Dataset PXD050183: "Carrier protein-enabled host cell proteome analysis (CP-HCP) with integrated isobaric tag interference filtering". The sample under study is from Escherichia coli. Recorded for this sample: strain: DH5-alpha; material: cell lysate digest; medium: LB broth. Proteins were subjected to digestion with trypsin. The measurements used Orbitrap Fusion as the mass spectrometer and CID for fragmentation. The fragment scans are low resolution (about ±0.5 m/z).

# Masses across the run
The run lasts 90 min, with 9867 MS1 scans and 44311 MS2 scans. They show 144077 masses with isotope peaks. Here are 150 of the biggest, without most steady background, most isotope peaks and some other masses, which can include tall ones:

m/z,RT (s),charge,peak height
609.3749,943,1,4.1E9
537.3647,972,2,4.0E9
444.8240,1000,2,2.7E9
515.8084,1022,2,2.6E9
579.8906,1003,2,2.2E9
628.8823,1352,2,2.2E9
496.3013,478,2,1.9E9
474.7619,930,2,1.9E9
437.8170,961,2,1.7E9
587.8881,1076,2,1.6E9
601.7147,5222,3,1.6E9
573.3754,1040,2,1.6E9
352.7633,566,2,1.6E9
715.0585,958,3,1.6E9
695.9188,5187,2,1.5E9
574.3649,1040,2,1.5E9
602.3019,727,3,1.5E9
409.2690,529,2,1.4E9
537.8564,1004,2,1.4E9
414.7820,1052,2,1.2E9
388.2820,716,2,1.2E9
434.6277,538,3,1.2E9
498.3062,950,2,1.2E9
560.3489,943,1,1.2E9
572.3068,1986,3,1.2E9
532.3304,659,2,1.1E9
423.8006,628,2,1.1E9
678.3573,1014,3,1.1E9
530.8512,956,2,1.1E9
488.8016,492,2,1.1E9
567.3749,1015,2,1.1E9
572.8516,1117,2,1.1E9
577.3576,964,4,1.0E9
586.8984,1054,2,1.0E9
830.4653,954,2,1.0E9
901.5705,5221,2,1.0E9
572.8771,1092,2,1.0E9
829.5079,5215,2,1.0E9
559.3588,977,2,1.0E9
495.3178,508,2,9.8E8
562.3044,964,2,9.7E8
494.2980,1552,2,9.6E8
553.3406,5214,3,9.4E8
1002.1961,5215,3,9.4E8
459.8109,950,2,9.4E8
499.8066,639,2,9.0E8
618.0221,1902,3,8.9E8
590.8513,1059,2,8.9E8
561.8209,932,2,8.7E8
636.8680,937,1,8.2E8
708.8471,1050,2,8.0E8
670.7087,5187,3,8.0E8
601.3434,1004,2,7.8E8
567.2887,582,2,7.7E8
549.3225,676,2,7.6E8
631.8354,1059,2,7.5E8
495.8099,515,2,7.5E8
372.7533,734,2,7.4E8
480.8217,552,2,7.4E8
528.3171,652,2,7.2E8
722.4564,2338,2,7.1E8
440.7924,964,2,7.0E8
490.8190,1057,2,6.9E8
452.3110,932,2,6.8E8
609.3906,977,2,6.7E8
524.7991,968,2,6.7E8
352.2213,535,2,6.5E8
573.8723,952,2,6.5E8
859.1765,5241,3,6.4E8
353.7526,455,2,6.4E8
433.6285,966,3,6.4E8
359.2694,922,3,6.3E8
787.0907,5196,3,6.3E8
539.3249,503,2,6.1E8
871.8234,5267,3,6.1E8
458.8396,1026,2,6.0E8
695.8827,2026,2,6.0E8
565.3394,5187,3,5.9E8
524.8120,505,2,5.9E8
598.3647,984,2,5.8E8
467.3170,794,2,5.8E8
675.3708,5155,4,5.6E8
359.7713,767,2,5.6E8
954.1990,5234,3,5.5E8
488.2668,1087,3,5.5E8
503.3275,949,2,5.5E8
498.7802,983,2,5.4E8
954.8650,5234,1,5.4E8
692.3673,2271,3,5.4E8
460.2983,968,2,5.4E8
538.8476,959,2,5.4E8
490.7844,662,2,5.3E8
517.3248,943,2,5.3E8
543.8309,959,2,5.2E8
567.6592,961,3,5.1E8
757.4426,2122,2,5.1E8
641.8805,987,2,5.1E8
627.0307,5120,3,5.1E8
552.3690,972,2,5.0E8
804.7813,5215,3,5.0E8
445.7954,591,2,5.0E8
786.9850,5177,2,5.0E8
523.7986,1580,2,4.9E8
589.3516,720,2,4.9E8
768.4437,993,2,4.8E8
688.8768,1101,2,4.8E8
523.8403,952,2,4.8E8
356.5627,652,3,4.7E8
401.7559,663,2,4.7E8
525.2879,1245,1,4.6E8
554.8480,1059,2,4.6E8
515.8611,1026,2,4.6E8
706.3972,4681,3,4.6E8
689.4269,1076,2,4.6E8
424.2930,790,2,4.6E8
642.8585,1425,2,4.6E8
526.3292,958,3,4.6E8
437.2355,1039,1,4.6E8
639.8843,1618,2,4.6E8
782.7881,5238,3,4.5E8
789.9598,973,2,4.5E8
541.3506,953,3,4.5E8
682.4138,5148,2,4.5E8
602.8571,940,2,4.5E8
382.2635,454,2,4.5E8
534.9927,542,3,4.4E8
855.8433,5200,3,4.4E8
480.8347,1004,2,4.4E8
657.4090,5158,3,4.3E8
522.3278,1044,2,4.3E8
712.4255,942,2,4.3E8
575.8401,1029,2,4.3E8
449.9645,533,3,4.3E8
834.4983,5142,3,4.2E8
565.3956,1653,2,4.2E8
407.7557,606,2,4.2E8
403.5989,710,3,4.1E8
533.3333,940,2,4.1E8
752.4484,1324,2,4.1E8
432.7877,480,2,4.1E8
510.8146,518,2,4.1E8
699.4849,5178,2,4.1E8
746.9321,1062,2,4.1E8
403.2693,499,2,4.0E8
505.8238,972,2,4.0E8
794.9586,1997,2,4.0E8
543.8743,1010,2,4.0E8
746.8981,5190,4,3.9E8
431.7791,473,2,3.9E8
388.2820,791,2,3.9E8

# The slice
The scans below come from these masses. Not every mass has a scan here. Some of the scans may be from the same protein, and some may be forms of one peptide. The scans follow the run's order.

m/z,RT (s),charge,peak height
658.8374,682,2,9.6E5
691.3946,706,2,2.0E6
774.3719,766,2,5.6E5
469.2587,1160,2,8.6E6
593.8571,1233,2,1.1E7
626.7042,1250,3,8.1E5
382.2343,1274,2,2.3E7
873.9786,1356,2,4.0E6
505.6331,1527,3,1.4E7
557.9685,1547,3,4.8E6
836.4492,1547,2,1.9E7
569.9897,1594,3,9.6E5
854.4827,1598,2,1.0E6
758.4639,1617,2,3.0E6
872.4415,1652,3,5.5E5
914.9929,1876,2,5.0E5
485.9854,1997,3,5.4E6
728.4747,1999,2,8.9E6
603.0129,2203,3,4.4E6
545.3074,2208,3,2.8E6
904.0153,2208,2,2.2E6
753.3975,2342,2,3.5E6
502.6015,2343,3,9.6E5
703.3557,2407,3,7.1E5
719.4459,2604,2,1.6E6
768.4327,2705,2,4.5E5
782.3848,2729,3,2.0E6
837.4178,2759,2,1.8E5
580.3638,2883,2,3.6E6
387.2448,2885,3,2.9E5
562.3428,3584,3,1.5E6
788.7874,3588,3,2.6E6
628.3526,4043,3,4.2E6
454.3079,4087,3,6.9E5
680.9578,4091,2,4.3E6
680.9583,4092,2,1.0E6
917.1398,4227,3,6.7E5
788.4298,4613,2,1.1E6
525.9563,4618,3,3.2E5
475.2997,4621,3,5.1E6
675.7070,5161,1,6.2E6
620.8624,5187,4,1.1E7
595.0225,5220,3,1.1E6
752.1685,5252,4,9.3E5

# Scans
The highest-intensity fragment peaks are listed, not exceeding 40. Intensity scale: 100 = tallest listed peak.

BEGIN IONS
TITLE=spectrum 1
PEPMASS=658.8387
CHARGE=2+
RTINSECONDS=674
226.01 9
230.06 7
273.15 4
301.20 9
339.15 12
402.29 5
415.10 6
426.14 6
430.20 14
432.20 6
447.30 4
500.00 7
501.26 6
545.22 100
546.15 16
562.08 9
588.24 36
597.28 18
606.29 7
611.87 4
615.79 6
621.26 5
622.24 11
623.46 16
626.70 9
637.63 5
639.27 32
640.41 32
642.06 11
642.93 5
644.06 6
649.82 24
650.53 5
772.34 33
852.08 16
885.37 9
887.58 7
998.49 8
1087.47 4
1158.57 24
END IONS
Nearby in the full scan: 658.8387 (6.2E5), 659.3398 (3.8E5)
Fragment ions: 545.22 = b3; 772.34 = y7; 639.27 = y6-H2O; 649.82 = precursor-H2O^2; 546.15 = b3 M+1; 430.20 = b2; 301.20 = b1; 885.37 = b6; 998.49 = b7; 415.10 = y4-NH3; 432.20 = y4; 402.29 = a2; 273.15 = a1
Call: (tmt)-AEDDPQLSGR
ID confidence: near certain, 99%
Source protein: Esterase FrsA (frsA, P04335)

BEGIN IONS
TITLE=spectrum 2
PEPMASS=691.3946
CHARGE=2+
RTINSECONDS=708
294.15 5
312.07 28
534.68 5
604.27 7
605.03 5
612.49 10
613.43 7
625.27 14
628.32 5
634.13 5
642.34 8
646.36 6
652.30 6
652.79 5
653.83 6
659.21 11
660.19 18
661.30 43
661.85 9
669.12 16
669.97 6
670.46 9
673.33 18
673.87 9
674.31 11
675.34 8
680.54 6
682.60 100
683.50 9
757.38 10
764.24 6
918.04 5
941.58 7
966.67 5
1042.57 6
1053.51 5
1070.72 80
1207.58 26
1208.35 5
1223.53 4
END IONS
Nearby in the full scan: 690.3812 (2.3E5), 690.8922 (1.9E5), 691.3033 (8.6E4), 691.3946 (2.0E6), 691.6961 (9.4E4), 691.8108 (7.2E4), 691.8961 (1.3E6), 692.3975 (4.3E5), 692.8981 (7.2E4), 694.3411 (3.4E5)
Fragment ions: 682.60 = precursor-H2O^2; 1070.72 = b7; 312.07 = y2; 1207.58 = b8; 625.27 = y5; 757.38 = b4; 941.58 = b6; 604.27 = b8^2; 1042.57 = a7; 1053.51 = b7-NH3; 628.32 = b3; 294.15 = y2-H2O
Call: (tmt)-LREELAEHR
ID confidence: very likely, 95%
Source protein: PFL-like enzyme TdcE (tdcE, P42632)

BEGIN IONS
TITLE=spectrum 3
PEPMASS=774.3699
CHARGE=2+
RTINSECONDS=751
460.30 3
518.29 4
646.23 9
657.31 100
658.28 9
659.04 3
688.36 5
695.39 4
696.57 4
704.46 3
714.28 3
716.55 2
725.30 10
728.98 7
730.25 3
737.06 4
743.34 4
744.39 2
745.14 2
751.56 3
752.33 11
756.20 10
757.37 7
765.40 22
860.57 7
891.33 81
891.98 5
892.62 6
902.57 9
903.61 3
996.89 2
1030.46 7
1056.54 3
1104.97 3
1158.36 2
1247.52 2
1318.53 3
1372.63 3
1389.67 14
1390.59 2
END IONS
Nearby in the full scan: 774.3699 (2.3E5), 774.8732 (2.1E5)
Fragment ions: 657.31 = y6; 891.33 = b6; 765.40 = precursor-H2O^2; 658.28 = y6 M+1; 1247.52 = y11
Call: (tmt)-AC(cam)AEDDPQLSGR
ID confidence: toss-up, 55%
Source protein: Esterase FrsA (frsA, P04335), if the peptide is right

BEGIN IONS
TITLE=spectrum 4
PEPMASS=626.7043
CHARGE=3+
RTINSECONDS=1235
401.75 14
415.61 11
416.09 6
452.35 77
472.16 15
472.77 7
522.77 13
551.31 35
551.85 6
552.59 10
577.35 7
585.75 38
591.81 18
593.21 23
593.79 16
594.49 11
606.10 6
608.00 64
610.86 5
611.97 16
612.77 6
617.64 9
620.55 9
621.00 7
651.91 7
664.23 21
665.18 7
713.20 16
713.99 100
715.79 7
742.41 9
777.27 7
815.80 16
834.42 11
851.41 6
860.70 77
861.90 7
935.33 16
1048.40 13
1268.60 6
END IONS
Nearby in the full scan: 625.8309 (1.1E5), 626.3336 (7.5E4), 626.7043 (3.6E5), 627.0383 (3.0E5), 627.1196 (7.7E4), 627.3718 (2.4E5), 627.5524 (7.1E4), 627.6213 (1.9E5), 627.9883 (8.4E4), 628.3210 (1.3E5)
Fragment ions: 713.99 = b10^2; 452.35 = y4; 608.00 = b8^2; 551.31 = b7^2; 664.23 = y6; 593.79 = y12-H2O^2; 935.33 = y9; 472.16 = b5^2; 522.77 = b6^2; 1048.40 = y10; 415.61 = b4^2; 834.42 = y8; 742.41 = b11^2; 665.18 = y6 M+1; 777.27 = y7
Call: (tmt)-K(tmt)SGVLTGLPDGYGR
ID confidence: near certain, 99%
Source protein: PFL-like enzyme TdcE (tdcE, P42632)

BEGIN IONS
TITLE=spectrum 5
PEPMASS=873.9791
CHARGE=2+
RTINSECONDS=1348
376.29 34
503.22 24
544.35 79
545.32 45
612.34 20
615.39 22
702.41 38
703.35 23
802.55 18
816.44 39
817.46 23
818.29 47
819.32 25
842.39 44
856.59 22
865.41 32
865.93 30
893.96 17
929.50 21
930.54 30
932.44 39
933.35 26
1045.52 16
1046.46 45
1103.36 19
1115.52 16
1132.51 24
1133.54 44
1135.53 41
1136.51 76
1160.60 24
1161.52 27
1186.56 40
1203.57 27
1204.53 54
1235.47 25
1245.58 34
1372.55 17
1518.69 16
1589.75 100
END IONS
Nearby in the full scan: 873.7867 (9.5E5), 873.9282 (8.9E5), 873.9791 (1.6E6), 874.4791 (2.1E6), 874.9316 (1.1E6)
Fragment ions: 544.35 = y3; 818.29 = b5; 1186.56 = b9-NH3; 932.44 = b6; 702.41 = y5; 376.29 = y1; 865.41 = precursor-H2O^2; 865.93 = precursor-NH3^2; 1203.57 = b9; 933.35 = b6 M+1; 819.32 = b5 M+1; 503.22 = b3; 1132.51 = b8; 703.35 = y5 M+1; 615.39 = y4; 929.50 = y7; 1045.52 = b7; 1115.52 = b8-NH3
Call: (tmt)-GSEWENLSAPAK(tmt)
ID confidence: near certain, 99%
Source protein: Protein-export membrane protein SecG (secG, P0AGA1)

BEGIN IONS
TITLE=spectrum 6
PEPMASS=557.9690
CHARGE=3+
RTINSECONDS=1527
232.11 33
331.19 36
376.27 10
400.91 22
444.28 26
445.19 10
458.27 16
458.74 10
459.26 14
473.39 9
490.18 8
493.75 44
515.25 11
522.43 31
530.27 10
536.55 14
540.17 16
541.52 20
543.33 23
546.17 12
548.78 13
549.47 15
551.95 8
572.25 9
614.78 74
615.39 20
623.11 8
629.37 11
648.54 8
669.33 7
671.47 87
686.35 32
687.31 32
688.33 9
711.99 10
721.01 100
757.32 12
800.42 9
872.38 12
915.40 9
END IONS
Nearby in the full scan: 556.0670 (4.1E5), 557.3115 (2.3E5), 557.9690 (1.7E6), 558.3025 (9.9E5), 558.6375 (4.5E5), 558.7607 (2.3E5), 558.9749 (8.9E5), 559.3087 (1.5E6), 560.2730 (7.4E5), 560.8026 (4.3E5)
Fragment ions: 721.01 = b13^2; 671.47 = b12^2; 614.78 = b11^2; 493.75 = b8^2 or y10^2; 331.19 = y3; 232.11 = y2; 686.35 = y7; 522.43 = b9^2; 444.28 = y4; 458.27 = b7^2; 757.32 = y8; 872.38 = y9; 515.25 = y5; 629.37 = y6; 711.99 = b13-H2O^2; 915.40 = b7; 572.25 = b4; 800.42 = b6; 551.95 = precursor-H2O^3
Call: (tmt)-DAGVDIDAGNALVGR
ID confidence: near certain, 99%
Source protein: Phosphoribosylformylglycinamidine cyclo-ligase (purM, Q8XAC5)

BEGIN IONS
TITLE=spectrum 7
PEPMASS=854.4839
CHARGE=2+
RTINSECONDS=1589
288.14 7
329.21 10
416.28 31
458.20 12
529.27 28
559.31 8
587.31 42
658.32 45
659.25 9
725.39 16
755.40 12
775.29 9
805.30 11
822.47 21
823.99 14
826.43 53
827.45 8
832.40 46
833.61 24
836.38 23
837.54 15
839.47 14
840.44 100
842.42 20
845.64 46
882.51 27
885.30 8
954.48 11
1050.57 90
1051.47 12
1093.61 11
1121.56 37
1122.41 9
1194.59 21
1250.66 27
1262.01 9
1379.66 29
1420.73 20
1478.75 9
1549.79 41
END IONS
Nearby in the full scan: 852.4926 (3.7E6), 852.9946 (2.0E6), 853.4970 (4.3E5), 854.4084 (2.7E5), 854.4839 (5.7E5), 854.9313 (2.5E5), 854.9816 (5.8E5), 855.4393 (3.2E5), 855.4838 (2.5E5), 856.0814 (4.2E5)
Fragment ions: 1050.57 = y10; 826.43 = b6; 845.64 = precursor-H2O^2; 658.32 = b4; 587.31 = b3; 1121.56 = y11; 1379.66 = y13; 882.51 = y8; 1250.66 = y12; 1194.59 = b10; 1420.73 = b12; 1051.47 = y10 M+1; 755.40 = b5; 458.20 = b2; 1093.61 = b9; 329.21 = b1; 1122.41 = y11 M+1; 659.25 = b4 M+1; 827.45 = b6 M+1; 559.31 = a3; 288.14 = y2
Call: (tmt)-VEEAPAPGITPELR
ID confidence: near certain, 99%
Source protein: Biotin carboxylase (accC, Q8X9B6)

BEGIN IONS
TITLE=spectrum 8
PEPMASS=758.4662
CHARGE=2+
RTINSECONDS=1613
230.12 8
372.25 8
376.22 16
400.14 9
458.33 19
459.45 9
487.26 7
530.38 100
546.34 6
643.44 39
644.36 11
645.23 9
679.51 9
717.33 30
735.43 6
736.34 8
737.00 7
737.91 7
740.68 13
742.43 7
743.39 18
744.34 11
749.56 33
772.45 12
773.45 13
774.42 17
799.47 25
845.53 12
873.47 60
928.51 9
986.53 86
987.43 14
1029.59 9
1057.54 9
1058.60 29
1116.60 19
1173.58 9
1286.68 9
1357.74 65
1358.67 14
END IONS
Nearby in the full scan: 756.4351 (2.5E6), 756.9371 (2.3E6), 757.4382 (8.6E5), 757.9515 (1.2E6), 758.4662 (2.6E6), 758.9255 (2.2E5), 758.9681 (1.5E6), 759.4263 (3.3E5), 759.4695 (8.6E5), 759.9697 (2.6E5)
Fragment ions: 530.38 = y3; 986.53 = b8; 873.47 = b7; 643.44 = y4; 749.56 = precursor-H2O^2; 717.33 = b5; 799.47 = y6; 1116.60 = y9; 774.42 = b6; 376.22 = y1; 987.43 = b8 M+1; 644.36 = y4 M+1; 1029.59 = y8; 400.14 = b2; 928.51 = y7; 372.25 = a2; 487.26 = b3; 742.43 = y5
Call: (tmt)-GISTEGVLPGK(tmt)
ID confidence: near certain, 99%
Source protein: L-serine dehydratase 2 (sdaB, P30744)

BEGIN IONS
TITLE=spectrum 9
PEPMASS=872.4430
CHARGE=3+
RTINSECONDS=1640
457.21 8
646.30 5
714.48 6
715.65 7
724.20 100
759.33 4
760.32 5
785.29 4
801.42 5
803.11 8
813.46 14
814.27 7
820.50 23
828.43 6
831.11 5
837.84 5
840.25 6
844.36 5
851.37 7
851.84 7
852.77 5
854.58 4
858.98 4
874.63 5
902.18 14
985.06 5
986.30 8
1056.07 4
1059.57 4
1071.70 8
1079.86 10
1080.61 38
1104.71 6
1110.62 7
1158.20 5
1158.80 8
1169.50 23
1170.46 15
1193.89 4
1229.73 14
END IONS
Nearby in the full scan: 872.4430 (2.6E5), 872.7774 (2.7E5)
Fragment ions: 724.20 = y11^2; 1169.50 = b10; 1170.46 = b10 M+1; 813.46 = b6; 902.18 = y15^2; 1079.86 = y18^2; 457.21 = b3; 814.27 = b6 M+1; 714.48 = b5; 1158.20 = y20^2; 646.30 = y3
Call: (tmt)-AGVPC(cam)VPGSDGPLGDDMDK(tmt)NR
ID confidence: very likely, 90%
Source protein: Biotin carboxylase (accC, Q8X9B6)

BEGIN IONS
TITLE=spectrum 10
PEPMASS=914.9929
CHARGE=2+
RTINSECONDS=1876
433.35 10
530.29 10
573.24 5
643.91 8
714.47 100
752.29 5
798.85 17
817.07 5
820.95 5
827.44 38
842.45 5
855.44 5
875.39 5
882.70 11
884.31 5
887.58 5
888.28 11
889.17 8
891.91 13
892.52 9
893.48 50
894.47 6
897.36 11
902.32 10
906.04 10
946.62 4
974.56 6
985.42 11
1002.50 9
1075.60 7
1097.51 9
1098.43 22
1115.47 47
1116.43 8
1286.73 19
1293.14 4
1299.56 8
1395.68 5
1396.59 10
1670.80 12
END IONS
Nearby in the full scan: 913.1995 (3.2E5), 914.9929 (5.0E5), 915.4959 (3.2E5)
Fragment ions: 714.47 = y5; 1115.47 = b10; 827.44 = y6; 1098.43 = b10-NH3; 1286.73 = y10; 985.42 = b9-NH3; 530.29 = y3; 1396.59 = b13; 433.35 = y2; 906.04 = precursor-H2O^2; 1002.50 = b9; 1097.51 = b10-H2O; 1299.56 = b12; 643.91 = y10^2; 1116.43 = b10 M+1; 1075.60 = y8; 974.56 = y7; 855.44 = b8
Call: INAEDPNTFLPSPGK(tmt)
ID confidence: near certain, 99%
Source protein: Biotin carboxylase (accC, Q8X9B6)

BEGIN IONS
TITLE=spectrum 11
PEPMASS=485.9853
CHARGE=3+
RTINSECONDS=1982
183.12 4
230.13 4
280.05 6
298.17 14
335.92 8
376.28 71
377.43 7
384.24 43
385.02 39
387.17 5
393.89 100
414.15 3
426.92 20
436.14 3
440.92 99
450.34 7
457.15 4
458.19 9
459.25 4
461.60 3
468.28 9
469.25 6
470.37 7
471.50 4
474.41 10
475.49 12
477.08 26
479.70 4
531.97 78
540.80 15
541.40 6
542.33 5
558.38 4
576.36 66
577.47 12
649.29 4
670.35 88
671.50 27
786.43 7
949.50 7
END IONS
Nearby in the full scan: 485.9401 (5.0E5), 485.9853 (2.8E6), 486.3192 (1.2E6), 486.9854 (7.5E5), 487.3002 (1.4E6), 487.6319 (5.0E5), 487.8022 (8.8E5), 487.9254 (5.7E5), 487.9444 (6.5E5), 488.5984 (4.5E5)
Fragment ions: 393.89 = y5^2; 440.92 = b7^2; 670.35 = b5; 531.97 = b9-H2O^2; 376.28 = y1; 576.36 = y3; 384.24 = b6^2; 671.50 = b5 M+1; 540.80 = b9^2; 577.47 = y3 M+1; 475.49 = b8-H2O^2; 468.28 = b3-NH3; 458.19 = y6^2; 335.92 = b5^2; 786.43 = y5; 377.43 = y1 M+1; 949.50 = b8-H2O; 457.15 = a3; 558.38 = y3-H2O; 414.15 = b2
Call: (tmt)-IAAGQPLSIK(tmt)
ID confidence: near certain, 99%
Source protein: Biotin carboxylase (accC, Q8X9B6)

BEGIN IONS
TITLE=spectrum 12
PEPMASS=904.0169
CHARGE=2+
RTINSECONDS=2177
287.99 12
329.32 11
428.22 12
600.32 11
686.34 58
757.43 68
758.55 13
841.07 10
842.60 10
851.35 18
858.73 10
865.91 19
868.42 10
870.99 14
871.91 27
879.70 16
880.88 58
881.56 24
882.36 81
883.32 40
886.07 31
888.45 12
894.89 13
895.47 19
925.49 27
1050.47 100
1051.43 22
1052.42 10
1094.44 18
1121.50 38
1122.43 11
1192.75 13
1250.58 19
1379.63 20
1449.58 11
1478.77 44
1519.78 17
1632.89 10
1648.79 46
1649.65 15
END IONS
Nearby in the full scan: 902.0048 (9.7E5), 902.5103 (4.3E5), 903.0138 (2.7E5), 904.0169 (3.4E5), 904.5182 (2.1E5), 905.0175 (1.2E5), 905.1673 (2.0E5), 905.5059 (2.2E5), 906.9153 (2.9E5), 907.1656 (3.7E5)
Against scan 7, this peptide measures about 99.07 Da heavier. Recurring here: scan 7's b1, y2, y8, y10, y11, y12 and y13. Moved by the same mass: scan 7's b3 to 686.34 (b4 here), b4 to 757.43 (b5 here), b6 to 925.49 (b7 here), b9 to 1192.75 (b10 here), b12 to 1519.78 (b13 here).
Fragment ions: 1050.47 = y10; 882.36 = y8; 757.43 = b5; 686.34 = b4; 1478.77 = y14; 883.32 = y8 M+1; 1121.50 = y11; 925.49 = b7; 1051.43 = y10 M+1; 1379.63 = y13; 1250.58 = y12; 1519.78 = b13; 758.55 = b5 M+1; 894.89 = precursor-H2O^2; 1192.75 = b10; 287.99 = y2; 428.22 = b2; 1122.43 = y11 M+1; 329.32 = b1; 1632.89 = b14
Call: (tmt)-VVEEAPAPGITPELR
ID confidence: near certain, 99%
Source protein: Biotin carboxylase (accC, Q8X9B6)

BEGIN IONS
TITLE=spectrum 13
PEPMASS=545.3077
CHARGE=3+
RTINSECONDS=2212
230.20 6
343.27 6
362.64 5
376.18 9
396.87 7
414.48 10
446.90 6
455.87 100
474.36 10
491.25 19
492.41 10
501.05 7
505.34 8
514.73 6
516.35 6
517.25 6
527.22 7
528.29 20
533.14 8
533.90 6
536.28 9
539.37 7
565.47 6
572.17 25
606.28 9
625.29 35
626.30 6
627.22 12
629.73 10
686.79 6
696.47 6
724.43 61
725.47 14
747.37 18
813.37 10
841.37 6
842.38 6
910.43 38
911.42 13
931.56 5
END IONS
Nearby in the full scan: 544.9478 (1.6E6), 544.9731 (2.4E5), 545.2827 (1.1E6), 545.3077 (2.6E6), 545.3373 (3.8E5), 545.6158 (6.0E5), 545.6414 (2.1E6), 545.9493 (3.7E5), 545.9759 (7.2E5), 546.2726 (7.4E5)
Fragment ions: 455.87 = y7^2; 724.43 = b5; 910.43 = y7; 625.29 = b4; 528.29 = y4; 725.47 = b5 M+1; 911.42 = y7 M+1; 627.22 = y5; 414.48 = b2; 813.37 = y6; 505.34 = y8^2; 539.37 = precursor-H2O^3; 626.30 = b4 M+1; 696.47 = a5
Call: (tmt)-ALPNVPWVDHTR
ID confidence: near certain, 99%
Source protein: Esterase FrsA (frsA, P04335)

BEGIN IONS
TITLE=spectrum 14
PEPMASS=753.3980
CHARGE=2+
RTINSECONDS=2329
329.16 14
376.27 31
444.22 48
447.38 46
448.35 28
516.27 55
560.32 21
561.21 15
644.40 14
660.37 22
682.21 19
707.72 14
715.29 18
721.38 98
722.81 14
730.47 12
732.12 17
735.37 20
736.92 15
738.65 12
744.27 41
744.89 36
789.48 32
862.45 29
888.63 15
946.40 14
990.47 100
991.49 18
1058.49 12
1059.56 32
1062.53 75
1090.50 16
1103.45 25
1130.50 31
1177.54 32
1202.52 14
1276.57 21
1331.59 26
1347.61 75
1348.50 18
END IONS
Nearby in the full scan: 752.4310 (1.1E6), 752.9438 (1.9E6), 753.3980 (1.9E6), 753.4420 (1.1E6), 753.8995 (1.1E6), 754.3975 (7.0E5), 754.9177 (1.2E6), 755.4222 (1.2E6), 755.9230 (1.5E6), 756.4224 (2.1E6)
Fragment ions: 990.47 = b7; 1062.53 = y9; 516.27 = y4; 444.22 = b2; 744.27 = precursor-H2O^2; 1177.54 = y10; 862.45 = y7; 1331.59 = b10; 1103.45 = b8; 991.49 = b7 M+1; 715.29 = b5; 1202.52 = b9; 329.16 = b1; 644.40 = b4
Call: (tmt)-VDSIAC(cam)DLVER
ID confidence: near certain, 99%
Source protein: PFL-like enzyme TdcE (tdcE, P42632)

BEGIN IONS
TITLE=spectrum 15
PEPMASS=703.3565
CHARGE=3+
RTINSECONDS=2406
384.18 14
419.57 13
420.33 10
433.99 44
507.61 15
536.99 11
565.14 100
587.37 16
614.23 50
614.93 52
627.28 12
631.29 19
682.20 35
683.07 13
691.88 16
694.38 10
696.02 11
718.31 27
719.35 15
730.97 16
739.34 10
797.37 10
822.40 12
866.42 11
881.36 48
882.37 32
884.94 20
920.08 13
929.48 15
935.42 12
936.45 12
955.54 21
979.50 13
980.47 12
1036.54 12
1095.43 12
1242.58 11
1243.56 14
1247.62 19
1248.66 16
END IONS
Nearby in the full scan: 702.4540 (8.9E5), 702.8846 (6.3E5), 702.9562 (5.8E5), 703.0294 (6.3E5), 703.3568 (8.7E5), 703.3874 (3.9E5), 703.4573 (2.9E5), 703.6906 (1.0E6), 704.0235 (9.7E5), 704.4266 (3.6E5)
Fragment ions: 565.14 = b8^2; 614.23 = b9^2; 881.36 = y7; 433.99 = b6^2; 882.37 = y7 M+1; 718.31 = y6; 631.29 = y5; 507.61 = b7^2; 719.35 = y6 M+1; 384.18 = b5^2; 1095.43 = y9; 696.02 = b10^2; 1242.58 = y10; 866.42 = b6; 739.34 = b11^2 or a5
Call: (tmt)-THNQGVFDVYSPDMLR
ID confidence: near certain, 99%
Source protein: PFL-like enzyme TdcE (tdcE, P42632)

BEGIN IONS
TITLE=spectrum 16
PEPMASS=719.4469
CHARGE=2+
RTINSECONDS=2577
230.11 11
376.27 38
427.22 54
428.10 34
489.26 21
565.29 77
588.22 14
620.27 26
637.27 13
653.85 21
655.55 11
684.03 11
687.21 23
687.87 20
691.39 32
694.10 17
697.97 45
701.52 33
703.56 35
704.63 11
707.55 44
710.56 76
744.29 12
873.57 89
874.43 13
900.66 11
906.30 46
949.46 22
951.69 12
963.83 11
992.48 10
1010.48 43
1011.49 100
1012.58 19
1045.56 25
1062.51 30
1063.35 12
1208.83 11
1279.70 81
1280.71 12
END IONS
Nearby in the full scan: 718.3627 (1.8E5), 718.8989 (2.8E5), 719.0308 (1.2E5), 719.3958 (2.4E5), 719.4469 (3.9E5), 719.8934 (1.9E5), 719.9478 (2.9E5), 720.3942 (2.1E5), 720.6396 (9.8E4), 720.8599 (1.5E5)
Fragment ions: 873.57 = y6; 565.29 = b3; 710.56 = precursor-H2O^2; 376.27 = y1; 703.56 = y4; 1062.51 = b8; 1045.56 = y8; 949.46 = b7; 489.26 = y2; 874.43 = y6 M+1; 1063.35 = b8 M+1; 704.63 = y4 M+1
Call: (tmt)-YGDGITLIK(tmt)
ID confidence: very likely, 95%
Source protein: Transcriptional regulatory protein RcsB (rcsB, P69409)

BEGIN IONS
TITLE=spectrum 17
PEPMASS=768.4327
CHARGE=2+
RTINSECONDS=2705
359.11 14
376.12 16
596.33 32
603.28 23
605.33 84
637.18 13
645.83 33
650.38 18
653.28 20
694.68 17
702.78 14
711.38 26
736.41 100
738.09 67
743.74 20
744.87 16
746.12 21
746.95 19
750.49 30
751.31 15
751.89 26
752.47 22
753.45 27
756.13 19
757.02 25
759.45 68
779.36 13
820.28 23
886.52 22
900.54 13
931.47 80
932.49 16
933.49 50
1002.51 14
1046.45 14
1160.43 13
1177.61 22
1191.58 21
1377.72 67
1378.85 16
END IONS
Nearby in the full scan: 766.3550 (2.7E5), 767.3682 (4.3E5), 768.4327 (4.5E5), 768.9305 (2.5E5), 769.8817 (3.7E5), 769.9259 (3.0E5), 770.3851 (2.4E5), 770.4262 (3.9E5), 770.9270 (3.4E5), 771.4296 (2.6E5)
Fragment ions: 605.33 = y4 or b3; 931.47 = y6; 759.45 = precursor-H2O^2; 750.49 = b4-H2O or y5-H2O; 376.12 = y1; 932.49 = y6 M+1; 1046.45 = y7; 1002.51 = b6; 1160.43 = b8
Call: (tmt)-FLDYYATGK(tmt)
ID confidence: very likely, 95%
Source protein: Phosphoribosylformylglycinamidine cyclo-ligase (purM, Q8XAC5)

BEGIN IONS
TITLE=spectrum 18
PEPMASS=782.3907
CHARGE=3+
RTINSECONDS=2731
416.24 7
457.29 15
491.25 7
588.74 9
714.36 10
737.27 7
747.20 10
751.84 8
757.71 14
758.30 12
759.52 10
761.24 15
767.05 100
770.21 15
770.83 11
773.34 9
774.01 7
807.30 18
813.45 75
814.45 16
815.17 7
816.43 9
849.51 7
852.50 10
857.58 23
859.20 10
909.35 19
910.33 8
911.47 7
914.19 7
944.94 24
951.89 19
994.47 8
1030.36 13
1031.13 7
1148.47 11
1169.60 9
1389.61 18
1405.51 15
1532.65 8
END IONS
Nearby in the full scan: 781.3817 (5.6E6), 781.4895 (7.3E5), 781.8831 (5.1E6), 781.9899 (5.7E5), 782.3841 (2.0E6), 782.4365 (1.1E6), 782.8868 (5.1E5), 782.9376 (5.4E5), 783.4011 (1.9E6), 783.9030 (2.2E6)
Relative to scan 9, this peptide measures about 270.16 Da lighter. The peaks in common include scan 9's b3, b5, b6 and b10. Moved by the same mass, divided by the ion's charge: that scan's y11^2 to 588.74 (y9^2 here), y15^2 to 767.05 (y13^2 here), y18^2 to 944.94 (y16^2 here).
Fragment ions: 767.05 = y13^2; 813.45 = b6; 944.94 = y16^2; 909.35 = y6; 814.45 = b6 M+1; 457.29 = b3; 758.30 = y13-NH3^2 or y13-H2O^2; 852.50 = y5; 714.36 = b5; 747.20 = b14^2; 588.74 = y9^2; 816.43 = y14^2; 1169.60 = b10; 994.47 = y17^2; 910.33 = y6 M+1; 1532.65 = y13; 491.25 = y2; 737.27 = y4
Call: (tmt)-AGVPC(cam)VPGSDGPLGDDMDK(tmt)
ID confidence: near certain, 99%
Source protein: Biotin carboxylase (accC, Q8X9B6)

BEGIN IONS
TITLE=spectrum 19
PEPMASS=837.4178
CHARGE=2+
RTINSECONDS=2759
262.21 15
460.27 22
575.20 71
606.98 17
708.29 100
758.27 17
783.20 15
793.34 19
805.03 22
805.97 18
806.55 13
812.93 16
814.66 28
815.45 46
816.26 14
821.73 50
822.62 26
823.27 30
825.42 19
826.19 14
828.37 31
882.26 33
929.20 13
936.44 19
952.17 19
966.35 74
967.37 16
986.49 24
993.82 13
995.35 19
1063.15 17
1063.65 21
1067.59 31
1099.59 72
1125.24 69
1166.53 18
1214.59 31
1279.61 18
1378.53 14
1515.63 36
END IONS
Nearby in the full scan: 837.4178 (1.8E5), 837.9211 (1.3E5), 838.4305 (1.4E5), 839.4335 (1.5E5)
Fragment ions: 708.29 = y6; 966.35 = b6; 1099.59 = y9; 575.20 = b3; 1067.59 = b7; 1214.59 = y10; 828.37 = precursor-H2O^2; 823.27 = y7 or a5; 986.49 = y8; 460.27 = b2; 1166.53 = b8; 1279.61 = b9; 967.37 = b6 M+1
Call: (tmt)-DDDLYDTVIGYR
ID confidence: near certain, 99%
Source protein: Esterase FrsA (frsA, P04335)

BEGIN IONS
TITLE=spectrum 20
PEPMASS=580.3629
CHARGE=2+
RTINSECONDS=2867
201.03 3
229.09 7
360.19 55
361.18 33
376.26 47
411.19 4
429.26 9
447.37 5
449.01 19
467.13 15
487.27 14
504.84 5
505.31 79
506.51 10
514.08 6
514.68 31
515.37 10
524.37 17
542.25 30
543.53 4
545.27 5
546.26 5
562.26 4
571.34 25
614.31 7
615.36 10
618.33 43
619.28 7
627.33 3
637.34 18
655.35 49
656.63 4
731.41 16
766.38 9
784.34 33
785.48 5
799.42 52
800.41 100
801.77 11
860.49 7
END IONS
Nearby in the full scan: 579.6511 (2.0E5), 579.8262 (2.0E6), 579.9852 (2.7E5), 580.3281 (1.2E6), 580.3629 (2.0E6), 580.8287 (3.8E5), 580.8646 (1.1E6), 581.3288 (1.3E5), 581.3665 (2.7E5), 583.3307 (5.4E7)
Fragment ions: 505.31 = y2; 655.35 = b6; 376.26 = y1; 618.33 = y3; 784.34 = b7; 542.25 = b5; 571.34 = precursor-H2O^2; 637.34 = b6-H2O; 524.37 = b5-H2O; 731.41 = y4; 487.27 = y2-H2O or y6^2; 506.51 = y2 M+1; 429.26 = b4; 766.38 = b7-H2O; 860.49 = y5; 619.28 = y3 M+1; 785.48 = b7 M+1; 411.19 = b4-H2O; 627.33 = a6
Call: SVLELIEK(tmt)
ID confidence: near certain, 99%
Source protein: Phosphoribosylformylglycinamidine cyclo-ligase (purM, Q8XAC5)

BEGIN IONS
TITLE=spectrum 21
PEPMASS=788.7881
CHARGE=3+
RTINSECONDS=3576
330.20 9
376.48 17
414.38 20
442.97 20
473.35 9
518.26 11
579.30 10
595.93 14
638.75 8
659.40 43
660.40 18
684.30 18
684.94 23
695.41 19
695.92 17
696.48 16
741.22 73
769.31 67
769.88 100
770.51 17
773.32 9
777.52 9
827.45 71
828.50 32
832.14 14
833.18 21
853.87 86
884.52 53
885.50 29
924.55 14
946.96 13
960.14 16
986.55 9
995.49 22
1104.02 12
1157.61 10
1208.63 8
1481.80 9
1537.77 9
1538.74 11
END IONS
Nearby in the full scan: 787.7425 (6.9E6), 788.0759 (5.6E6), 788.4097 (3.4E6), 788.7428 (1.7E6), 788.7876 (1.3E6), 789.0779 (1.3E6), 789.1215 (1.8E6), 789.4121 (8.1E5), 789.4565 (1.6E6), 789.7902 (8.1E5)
Fragment ions: 769.88 = b12^2; 853.87 = b14^2; 741.22 = b11^2; 827.45 = y6; 884.52 = y7; 659.40 = y4; 828.50 = y6 M+1; 885.50 = y7 M+1; 995.49 = b17^2; 442.97 = y7^2; 414.38 = y6^2; 684.30 = b10^2; 660.40 = y4 M+1; 376.48 = y1; 579.30 = b3 or y9^2; 1157.61 = y9; 330.20 = y4^2; 1537.77 = b12
Call: (tmt)-HVLLADETVC(cam)IGPAPSVK(tmt)
ID confidence: very likely, 90%
Source protein: Biotin carboxylase (accC, Q8X9B6)

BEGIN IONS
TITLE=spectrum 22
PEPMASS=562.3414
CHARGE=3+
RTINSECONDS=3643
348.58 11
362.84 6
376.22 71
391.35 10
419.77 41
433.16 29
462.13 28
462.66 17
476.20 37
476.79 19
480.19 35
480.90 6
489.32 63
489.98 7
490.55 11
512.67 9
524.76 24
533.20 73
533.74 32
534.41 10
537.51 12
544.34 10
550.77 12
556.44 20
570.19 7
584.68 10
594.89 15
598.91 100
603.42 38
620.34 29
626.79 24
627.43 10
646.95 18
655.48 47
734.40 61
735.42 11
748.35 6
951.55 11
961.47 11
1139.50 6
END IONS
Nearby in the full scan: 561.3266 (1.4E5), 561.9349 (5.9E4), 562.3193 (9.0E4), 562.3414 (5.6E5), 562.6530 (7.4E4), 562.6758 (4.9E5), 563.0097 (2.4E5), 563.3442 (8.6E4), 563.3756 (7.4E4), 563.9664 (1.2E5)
Fragment ions: 598.91 = b9^2; 533.20 = b8^2; 376.22 = y1; 489.32 = y2; 734.40 = y4; 655.48 = b10^2; 419.77 = b6^2; 603.42 = y9^2; 476.20 = b7^2; 480.19 = b2; 620.34 = y3; 524.76 = b8-NH3^2 or b8-H2O^2; 556.44 = precursor-H2O^3; 951.55 = b7; 961.47 = y7; 735.42 = y4 M+1; 391.35 = b5^2; 362.84 = b4^2
Call: (tmt)-LHPFGGINMIK(tmt)
ID confidence: near certain, 99%
Source protein: PFL-like enzyme TdcE (tdcE, P42632)

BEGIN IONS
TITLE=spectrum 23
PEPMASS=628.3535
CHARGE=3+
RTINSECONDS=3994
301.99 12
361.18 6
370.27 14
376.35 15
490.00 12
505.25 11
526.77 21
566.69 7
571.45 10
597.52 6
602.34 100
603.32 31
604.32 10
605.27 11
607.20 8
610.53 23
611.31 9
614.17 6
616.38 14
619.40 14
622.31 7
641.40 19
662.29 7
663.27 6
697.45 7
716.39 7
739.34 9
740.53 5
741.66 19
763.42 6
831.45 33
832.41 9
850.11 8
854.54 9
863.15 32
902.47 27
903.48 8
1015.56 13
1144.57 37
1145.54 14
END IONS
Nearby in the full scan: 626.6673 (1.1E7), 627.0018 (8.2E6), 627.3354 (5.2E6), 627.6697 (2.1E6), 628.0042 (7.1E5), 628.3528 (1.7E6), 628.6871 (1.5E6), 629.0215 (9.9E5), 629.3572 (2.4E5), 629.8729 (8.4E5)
Fragment ions: 602.34 = y3; 1144.57 = b8; 831.45 = b5; 902.47 = b6; 526.77 = y7^2; 376.35 = y1; 370.27 = y4^2; 1145.54 = b8 M+1; 1015.56 = b7; 505.25 = y2; 832.41 = b5 M+1; 739.34 = y4; 903.48 = b6 M+1; 622.31 = precursor-H2O^3; 697.45 = y10^2; 716.39 = b4; 763.42 = y11^2
Call: (tmt)-EMLLDAIEHPEK(tmt)
ID confidence: near certain, 99%
Source protein: PFL-like enzyme TdcE (tdcE, P42632)

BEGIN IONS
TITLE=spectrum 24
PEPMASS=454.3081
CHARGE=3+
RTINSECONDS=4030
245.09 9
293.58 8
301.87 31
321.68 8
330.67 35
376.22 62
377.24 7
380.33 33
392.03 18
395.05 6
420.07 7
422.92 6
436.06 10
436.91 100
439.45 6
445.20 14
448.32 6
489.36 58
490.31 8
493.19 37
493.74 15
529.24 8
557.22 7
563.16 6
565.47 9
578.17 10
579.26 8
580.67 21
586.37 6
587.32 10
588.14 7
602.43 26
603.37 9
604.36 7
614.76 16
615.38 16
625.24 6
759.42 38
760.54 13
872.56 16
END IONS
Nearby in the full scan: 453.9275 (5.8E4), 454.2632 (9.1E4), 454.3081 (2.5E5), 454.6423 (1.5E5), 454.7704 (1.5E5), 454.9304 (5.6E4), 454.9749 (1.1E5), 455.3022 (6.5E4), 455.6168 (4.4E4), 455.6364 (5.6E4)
Fragment ions: 436.91 = b6^2; 376.22 = y1; 489.36 = y2; 759.42 = b5; 493.19 = b7^2; 330.67 = b4^2; 380.33 = b5^2; 301.87 = y3^2; 602.43 = y3; 872.56 = b6; 760.54 = b5 M+1; 603.37 = y3 M+1; 245.09 = y2^2; 321.68 = b4-H2O^2; 490.31 = y2 M+1; 377.24 = y1 M+1; 448.32 = precursor-H2O^3
Call: (tmt)-IGYPVIIK(tmt)
ID confidence: very likely, 95%
Source protein: Biotin carboxylase (accC, Q8X9B6)

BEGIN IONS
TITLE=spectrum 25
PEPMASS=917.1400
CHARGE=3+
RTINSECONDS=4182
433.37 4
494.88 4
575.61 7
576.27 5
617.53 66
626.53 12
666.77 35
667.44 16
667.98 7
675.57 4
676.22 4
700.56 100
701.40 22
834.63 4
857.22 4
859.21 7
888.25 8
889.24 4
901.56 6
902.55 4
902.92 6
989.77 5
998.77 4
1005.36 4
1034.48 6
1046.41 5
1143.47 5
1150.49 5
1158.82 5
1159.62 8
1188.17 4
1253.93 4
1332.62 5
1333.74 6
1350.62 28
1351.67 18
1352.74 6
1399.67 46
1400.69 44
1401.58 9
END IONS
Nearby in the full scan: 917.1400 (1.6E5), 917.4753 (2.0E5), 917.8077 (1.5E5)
Fragment ions: 700.56 = y10^2; 1399.67 = y10; 1400.69 = y10 M+1; 666.77 = b10-H2O^2; 1350.62 = b10; 1351.67 = b10 M+1; 626.53 = b9^2; 859.21 = b5; 901.56 = y14-H2O^2; 1150.49 = b8; 1332.62 = b10-H2O; 1143.47 = y18-H2O^2; 433.37 = y2
Call: (tmt)-ESHIYAGYTVPPYYDSMIGK(tmt)
ID confidence: toss-up, 55%
Source protein: Biotin carboxylase (accC, Q8X9B6), if the peptide is right

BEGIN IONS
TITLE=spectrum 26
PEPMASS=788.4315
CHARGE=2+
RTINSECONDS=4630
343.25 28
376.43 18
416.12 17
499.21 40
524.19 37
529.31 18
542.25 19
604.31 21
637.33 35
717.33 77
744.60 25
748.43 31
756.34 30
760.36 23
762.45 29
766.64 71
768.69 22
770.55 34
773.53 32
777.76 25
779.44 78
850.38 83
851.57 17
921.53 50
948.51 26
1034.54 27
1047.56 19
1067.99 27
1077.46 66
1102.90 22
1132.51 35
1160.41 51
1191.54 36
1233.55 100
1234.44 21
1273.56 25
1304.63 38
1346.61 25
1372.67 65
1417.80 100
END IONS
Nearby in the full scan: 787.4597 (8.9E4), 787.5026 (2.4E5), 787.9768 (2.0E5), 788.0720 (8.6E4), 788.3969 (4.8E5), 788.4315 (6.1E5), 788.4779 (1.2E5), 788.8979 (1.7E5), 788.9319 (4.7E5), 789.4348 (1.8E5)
Fragment ions: 1233.55 = y11; 779.44 = precursor-H2O^2; 1077.46 = b8; 499.21 = y4; 1304.63 = b10; 1191.54 = b9; 1132.51 = y10; 762.45 = b6; 343.25 = b1; 948.51 = b7; 1234.44 = y11 M+1; 529.31 = y9-H2O^2; 416.12 = a2
Call: (tmt)-LTGGGFWENIPR
ID confidence: near certain, 99%
Source protein: Phosphoribosylformylglycinamidine cyclo-ligase (purM, Q8XAC5)

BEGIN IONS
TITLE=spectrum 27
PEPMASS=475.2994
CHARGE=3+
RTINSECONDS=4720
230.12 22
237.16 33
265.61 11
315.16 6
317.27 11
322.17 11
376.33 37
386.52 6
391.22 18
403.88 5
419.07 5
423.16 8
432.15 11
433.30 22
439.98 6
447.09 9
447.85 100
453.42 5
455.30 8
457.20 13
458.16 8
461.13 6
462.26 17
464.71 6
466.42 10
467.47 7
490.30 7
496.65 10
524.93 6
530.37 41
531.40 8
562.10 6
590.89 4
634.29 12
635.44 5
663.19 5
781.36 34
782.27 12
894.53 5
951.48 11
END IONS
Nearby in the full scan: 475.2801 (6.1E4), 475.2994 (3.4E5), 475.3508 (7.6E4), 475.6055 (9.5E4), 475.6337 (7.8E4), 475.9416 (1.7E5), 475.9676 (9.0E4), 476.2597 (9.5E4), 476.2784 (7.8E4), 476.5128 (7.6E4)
Fragment ions: 447.85 = b6^2; 530.37 = y3; 376.33 = y1; 781.36 = b5; 237.16 = y2^2; 391.22 = b5^2; 782.27 = b5 M+1; 634.29 = b4; 265.61 = y3^2; 317.27 = b1; 951.48 = b7; 322.17 = y4^2; 531.40 = y3 M+1; 455.30 = y2-H2O; 524.93 = b8^2; 635.44 = b4 M+1; 894.53 = b6
Call: (tmt)-SGFIFIGPK(tmt)
ID confidence: near certain, 99%
Source protein: Biotin carboxylase (accC, Q8X9B6)

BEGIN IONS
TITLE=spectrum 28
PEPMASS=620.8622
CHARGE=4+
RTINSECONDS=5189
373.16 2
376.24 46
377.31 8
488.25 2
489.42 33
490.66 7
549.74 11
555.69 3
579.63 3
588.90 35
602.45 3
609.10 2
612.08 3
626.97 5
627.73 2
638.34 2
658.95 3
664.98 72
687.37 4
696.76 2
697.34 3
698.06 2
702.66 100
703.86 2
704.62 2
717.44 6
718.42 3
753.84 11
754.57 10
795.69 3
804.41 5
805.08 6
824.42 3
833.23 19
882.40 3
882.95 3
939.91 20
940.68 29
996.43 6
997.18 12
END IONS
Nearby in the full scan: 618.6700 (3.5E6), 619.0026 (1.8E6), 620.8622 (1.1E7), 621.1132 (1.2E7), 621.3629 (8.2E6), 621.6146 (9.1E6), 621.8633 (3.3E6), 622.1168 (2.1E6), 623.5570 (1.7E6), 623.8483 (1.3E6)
Fragment ions: 376.24 = y1; 489.42 = y2; 939.91 = b15^2; 833.23 = b13^2; 753.84 = b11^2; 377.31 = y1 M+1; 717.44 = y4; 804.41 = b12^2; 602.45 = y3; 697.34 = b10^2; 718.42 = y4 M+1
Call: (tmt)-IQVEHPVTEMITGVDLIK(tmt)
ID confidence: very likely, 90%
Source protein: Biotin carboxylase (accC, Q8X9B6)

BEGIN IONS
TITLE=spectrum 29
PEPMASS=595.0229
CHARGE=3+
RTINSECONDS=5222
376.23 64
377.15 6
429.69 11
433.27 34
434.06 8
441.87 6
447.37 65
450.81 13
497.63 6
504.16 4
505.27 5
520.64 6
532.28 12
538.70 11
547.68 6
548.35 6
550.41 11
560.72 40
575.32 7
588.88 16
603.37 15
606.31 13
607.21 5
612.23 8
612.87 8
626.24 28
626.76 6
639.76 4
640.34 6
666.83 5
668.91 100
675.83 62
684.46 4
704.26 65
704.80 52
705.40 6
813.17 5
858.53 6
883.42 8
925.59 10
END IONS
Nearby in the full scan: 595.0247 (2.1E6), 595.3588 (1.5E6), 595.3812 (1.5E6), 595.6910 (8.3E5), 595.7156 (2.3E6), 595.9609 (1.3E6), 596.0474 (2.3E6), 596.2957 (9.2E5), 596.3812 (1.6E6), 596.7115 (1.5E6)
Fragment ions: 447.37 = y2; 376.23 = y1; 704.80 = b11^2; 603.37 = b9-H2O^2; 606.31 = a4; 575.32 = y8^2
Call: (tmt)-FAEGFLVTEIAK(tmt)
ID confidence: toss-up, 60%
Source protein: Transcriptional regulatory protein RcsB (rcsB, P69409), if the peptide is right

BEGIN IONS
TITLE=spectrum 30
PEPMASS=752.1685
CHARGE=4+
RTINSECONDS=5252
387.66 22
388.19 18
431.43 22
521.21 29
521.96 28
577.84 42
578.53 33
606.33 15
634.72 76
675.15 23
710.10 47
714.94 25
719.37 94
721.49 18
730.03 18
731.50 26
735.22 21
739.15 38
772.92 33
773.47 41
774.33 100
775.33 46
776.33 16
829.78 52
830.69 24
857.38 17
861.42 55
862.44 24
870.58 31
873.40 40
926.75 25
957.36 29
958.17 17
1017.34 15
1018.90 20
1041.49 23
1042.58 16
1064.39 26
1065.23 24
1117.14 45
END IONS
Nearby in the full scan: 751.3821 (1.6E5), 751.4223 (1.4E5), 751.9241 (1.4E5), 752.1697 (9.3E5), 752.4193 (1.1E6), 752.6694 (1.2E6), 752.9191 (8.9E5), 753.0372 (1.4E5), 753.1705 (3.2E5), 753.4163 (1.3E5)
Fragment ions: 774.33 = y5; 861.42 = y6; 829.78 = b13^2; 775.33 = y5 M+1; 873.40 = b14^2; 772.92 = b12^2; 1064.39 = b18-H2O^2; 731.50 = y12^2; 926.75 = y15^2; 862.44 = y6 M+1; 1041.49 = b8; 675.15 = y11^2; 387.66 = y5^2; 431.43 = y6^2; 1018.90 = y17^2; 857.38 = b6; 1042.58 = b8 M+1; 606.33 = y3
Call: (tmt)-LGVENDIALLNYLSSVTLSPADK(tmt)D
ID confidence: very likely, 90%
Source protein: Transcriptional regulatory protein RcsB (rcsB, P69409)

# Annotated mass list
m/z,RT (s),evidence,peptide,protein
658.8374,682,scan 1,(tmt)-AEDDPQLSGR,frsA
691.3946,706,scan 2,(tmt)-LREELAEHR,tdcE
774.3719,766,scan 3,(tmt)-AC(cam)AEDDPQLSGR (uncertain),"frsA, if the peptide is right"
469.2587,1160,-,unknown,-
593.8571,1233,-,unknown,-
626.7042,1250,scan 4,(tmt)-K(tmt)SGVLTGLPDGYGR,tdcE
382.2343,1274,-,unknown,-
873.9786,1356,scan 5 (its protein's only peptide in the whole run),(tmt)-GSEWENLSAPAK(tmt),secG (rests on one peptide)
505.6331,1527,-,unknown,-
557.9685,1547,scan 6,(tmt)-DAGVDIDAGNALVGR,purM
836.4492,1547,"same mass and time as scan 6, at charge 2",(tmt)-DAGVDIDAGNALVGR,purM
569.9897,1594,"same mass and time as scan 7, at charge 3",(tmt)-VEEAPAPGITPELR,accC
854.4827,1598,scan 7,(tmt)-VEEAPAPGITPELR,accC
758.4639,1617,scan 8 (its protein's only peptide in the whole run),(tmt)-GISTEGVLPGK(tmt),sdaB (rests on one peptide)
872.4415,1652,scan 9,(tmt)-AGVPC(cam)VPGSDGPLGDDMDK(tmt)NR,accC
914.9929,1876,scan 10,INAEDPNTFLPSPGK(tmt),accC
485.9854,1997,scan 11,(tmt)-IAAGQPLSIK(tmt),accC
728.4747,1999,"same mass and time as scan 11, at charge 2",(tmt)-IAAGQPLSIK(tmt),accC
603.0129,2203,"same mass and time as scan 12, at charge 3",(tmt)-VVEEAPAPGITPELR,accC
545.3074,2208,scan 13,(tmt)-ALPNVPWVDHTR,frsA
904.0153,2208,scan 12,(tmt)-VVEEAPAPGITPELR,accC
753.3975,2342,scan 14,(tmt)-VDSIAC(cam)DLVER,tdcE
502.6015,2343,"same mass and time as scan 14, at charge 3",(tmt)-VDSIAC(cam)DLVER,tdcE
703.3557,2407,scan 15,(tmt)-THNQGVFDVYSPDMLR,tdcE
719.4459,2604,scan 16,(tmt)-YGDGITLIK(tmt),rcsB
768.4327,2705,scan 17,(tmt)-FLDYYATGK(tmt),purM
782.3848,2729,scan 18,(tmt)-AGVPC(cam)VPGSDGPLGDDMDK(tmt),accC
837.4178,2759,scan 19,(tmt)-DDDLYDTVIGYR,frsA
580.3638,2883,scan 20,SVLELIEK(tmt),purM
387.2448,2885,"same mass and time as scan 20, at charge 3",SVLELIEK(tmt),purM
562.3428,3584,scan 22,(tmt)-LHPFGGINMIK(tmt),tdcE
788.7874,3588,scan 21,(tmt)-HVLLADETVC(cam)IGPAPSVK(tmt),accC
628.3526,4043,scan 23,(tmt)-EMLLDAIEHPEK(tmt),tdcE
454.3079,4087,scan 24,(tmt)-IGYPVIIK(tmt),accC
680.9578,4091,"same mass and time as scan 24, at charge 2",(tmt)-IGYPVIIK(tmt),accC
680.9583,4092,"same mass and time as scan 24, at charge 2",(tmt)-IGYPVIIK(tmt),accC
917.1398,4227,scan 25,(tmt)-ESHIYAGYTVPPYYDSMIGK(tmt) (uncertain),"accC, if the peptide is right"
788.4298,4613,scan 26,(tmt)-LTGGGFWENIPR,purM
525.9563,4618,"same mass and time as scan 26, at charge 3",(tmt)-LTGGGFWENIPR,purM
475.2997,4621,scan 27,(tmt)-SGFIFIGPK(tmt),accC
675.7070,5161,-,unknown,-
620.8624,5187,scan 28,(tmt)-IQVEHPVTEMITGVDLIK(tmt),accC
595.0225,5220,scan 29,(tmt)-FAEGFLVTEIAK(tmt) (uncertain),"rcsB, if the peptide is right"
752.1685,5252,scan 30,(tmt)-LGVENDIALLNYLSSVTLSPADK(tmt)D,rcsB

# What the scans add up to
- Scans 1, 13 and 19: 3 peptides of Esterase FrsA (frsA, P04335). These scans cover residues 82-93, 114-123 and 255-266 of its 414 residues. Scan 3 may belong here too.
- Scans 2, 4, 14, 15, 22 and 23: 6 peptides of PFL-like enzyme TdcE (tdcE, P42632). These scans cover residues 114-124, 148-163, 166-179, 224-232, 578-588 and 718-729 of its 764 residues.
- Scans 6, 17, 20 and 26: 4 peptides of Phosphoribosylformylglycinamidine cyclo-ligase (purM, Q8XAC5). These scans cover residues 11-25, 105-113, 232-239 and 248-259 of its 345 residues.
- Scans 7, 9, 10, 11, 12, 18, 21, 24, 27 and 28: 10 peptides of Biotin carboxylase (accC, Q8X9B6). These scans cover residues 41-58, 98-106, 126-146, 152-159, 239-253, 293-310, 315-324 and 339-353 of its 449 residues. Scan 25 may belong here too.
- Scans 16 and 30: 2 peptides of Transcriptional regulatory protein RcsB (rcsB, P69409). These scans cover residues 64-72 and 193-216 of its 216 residues. Scan 29 may belong here too.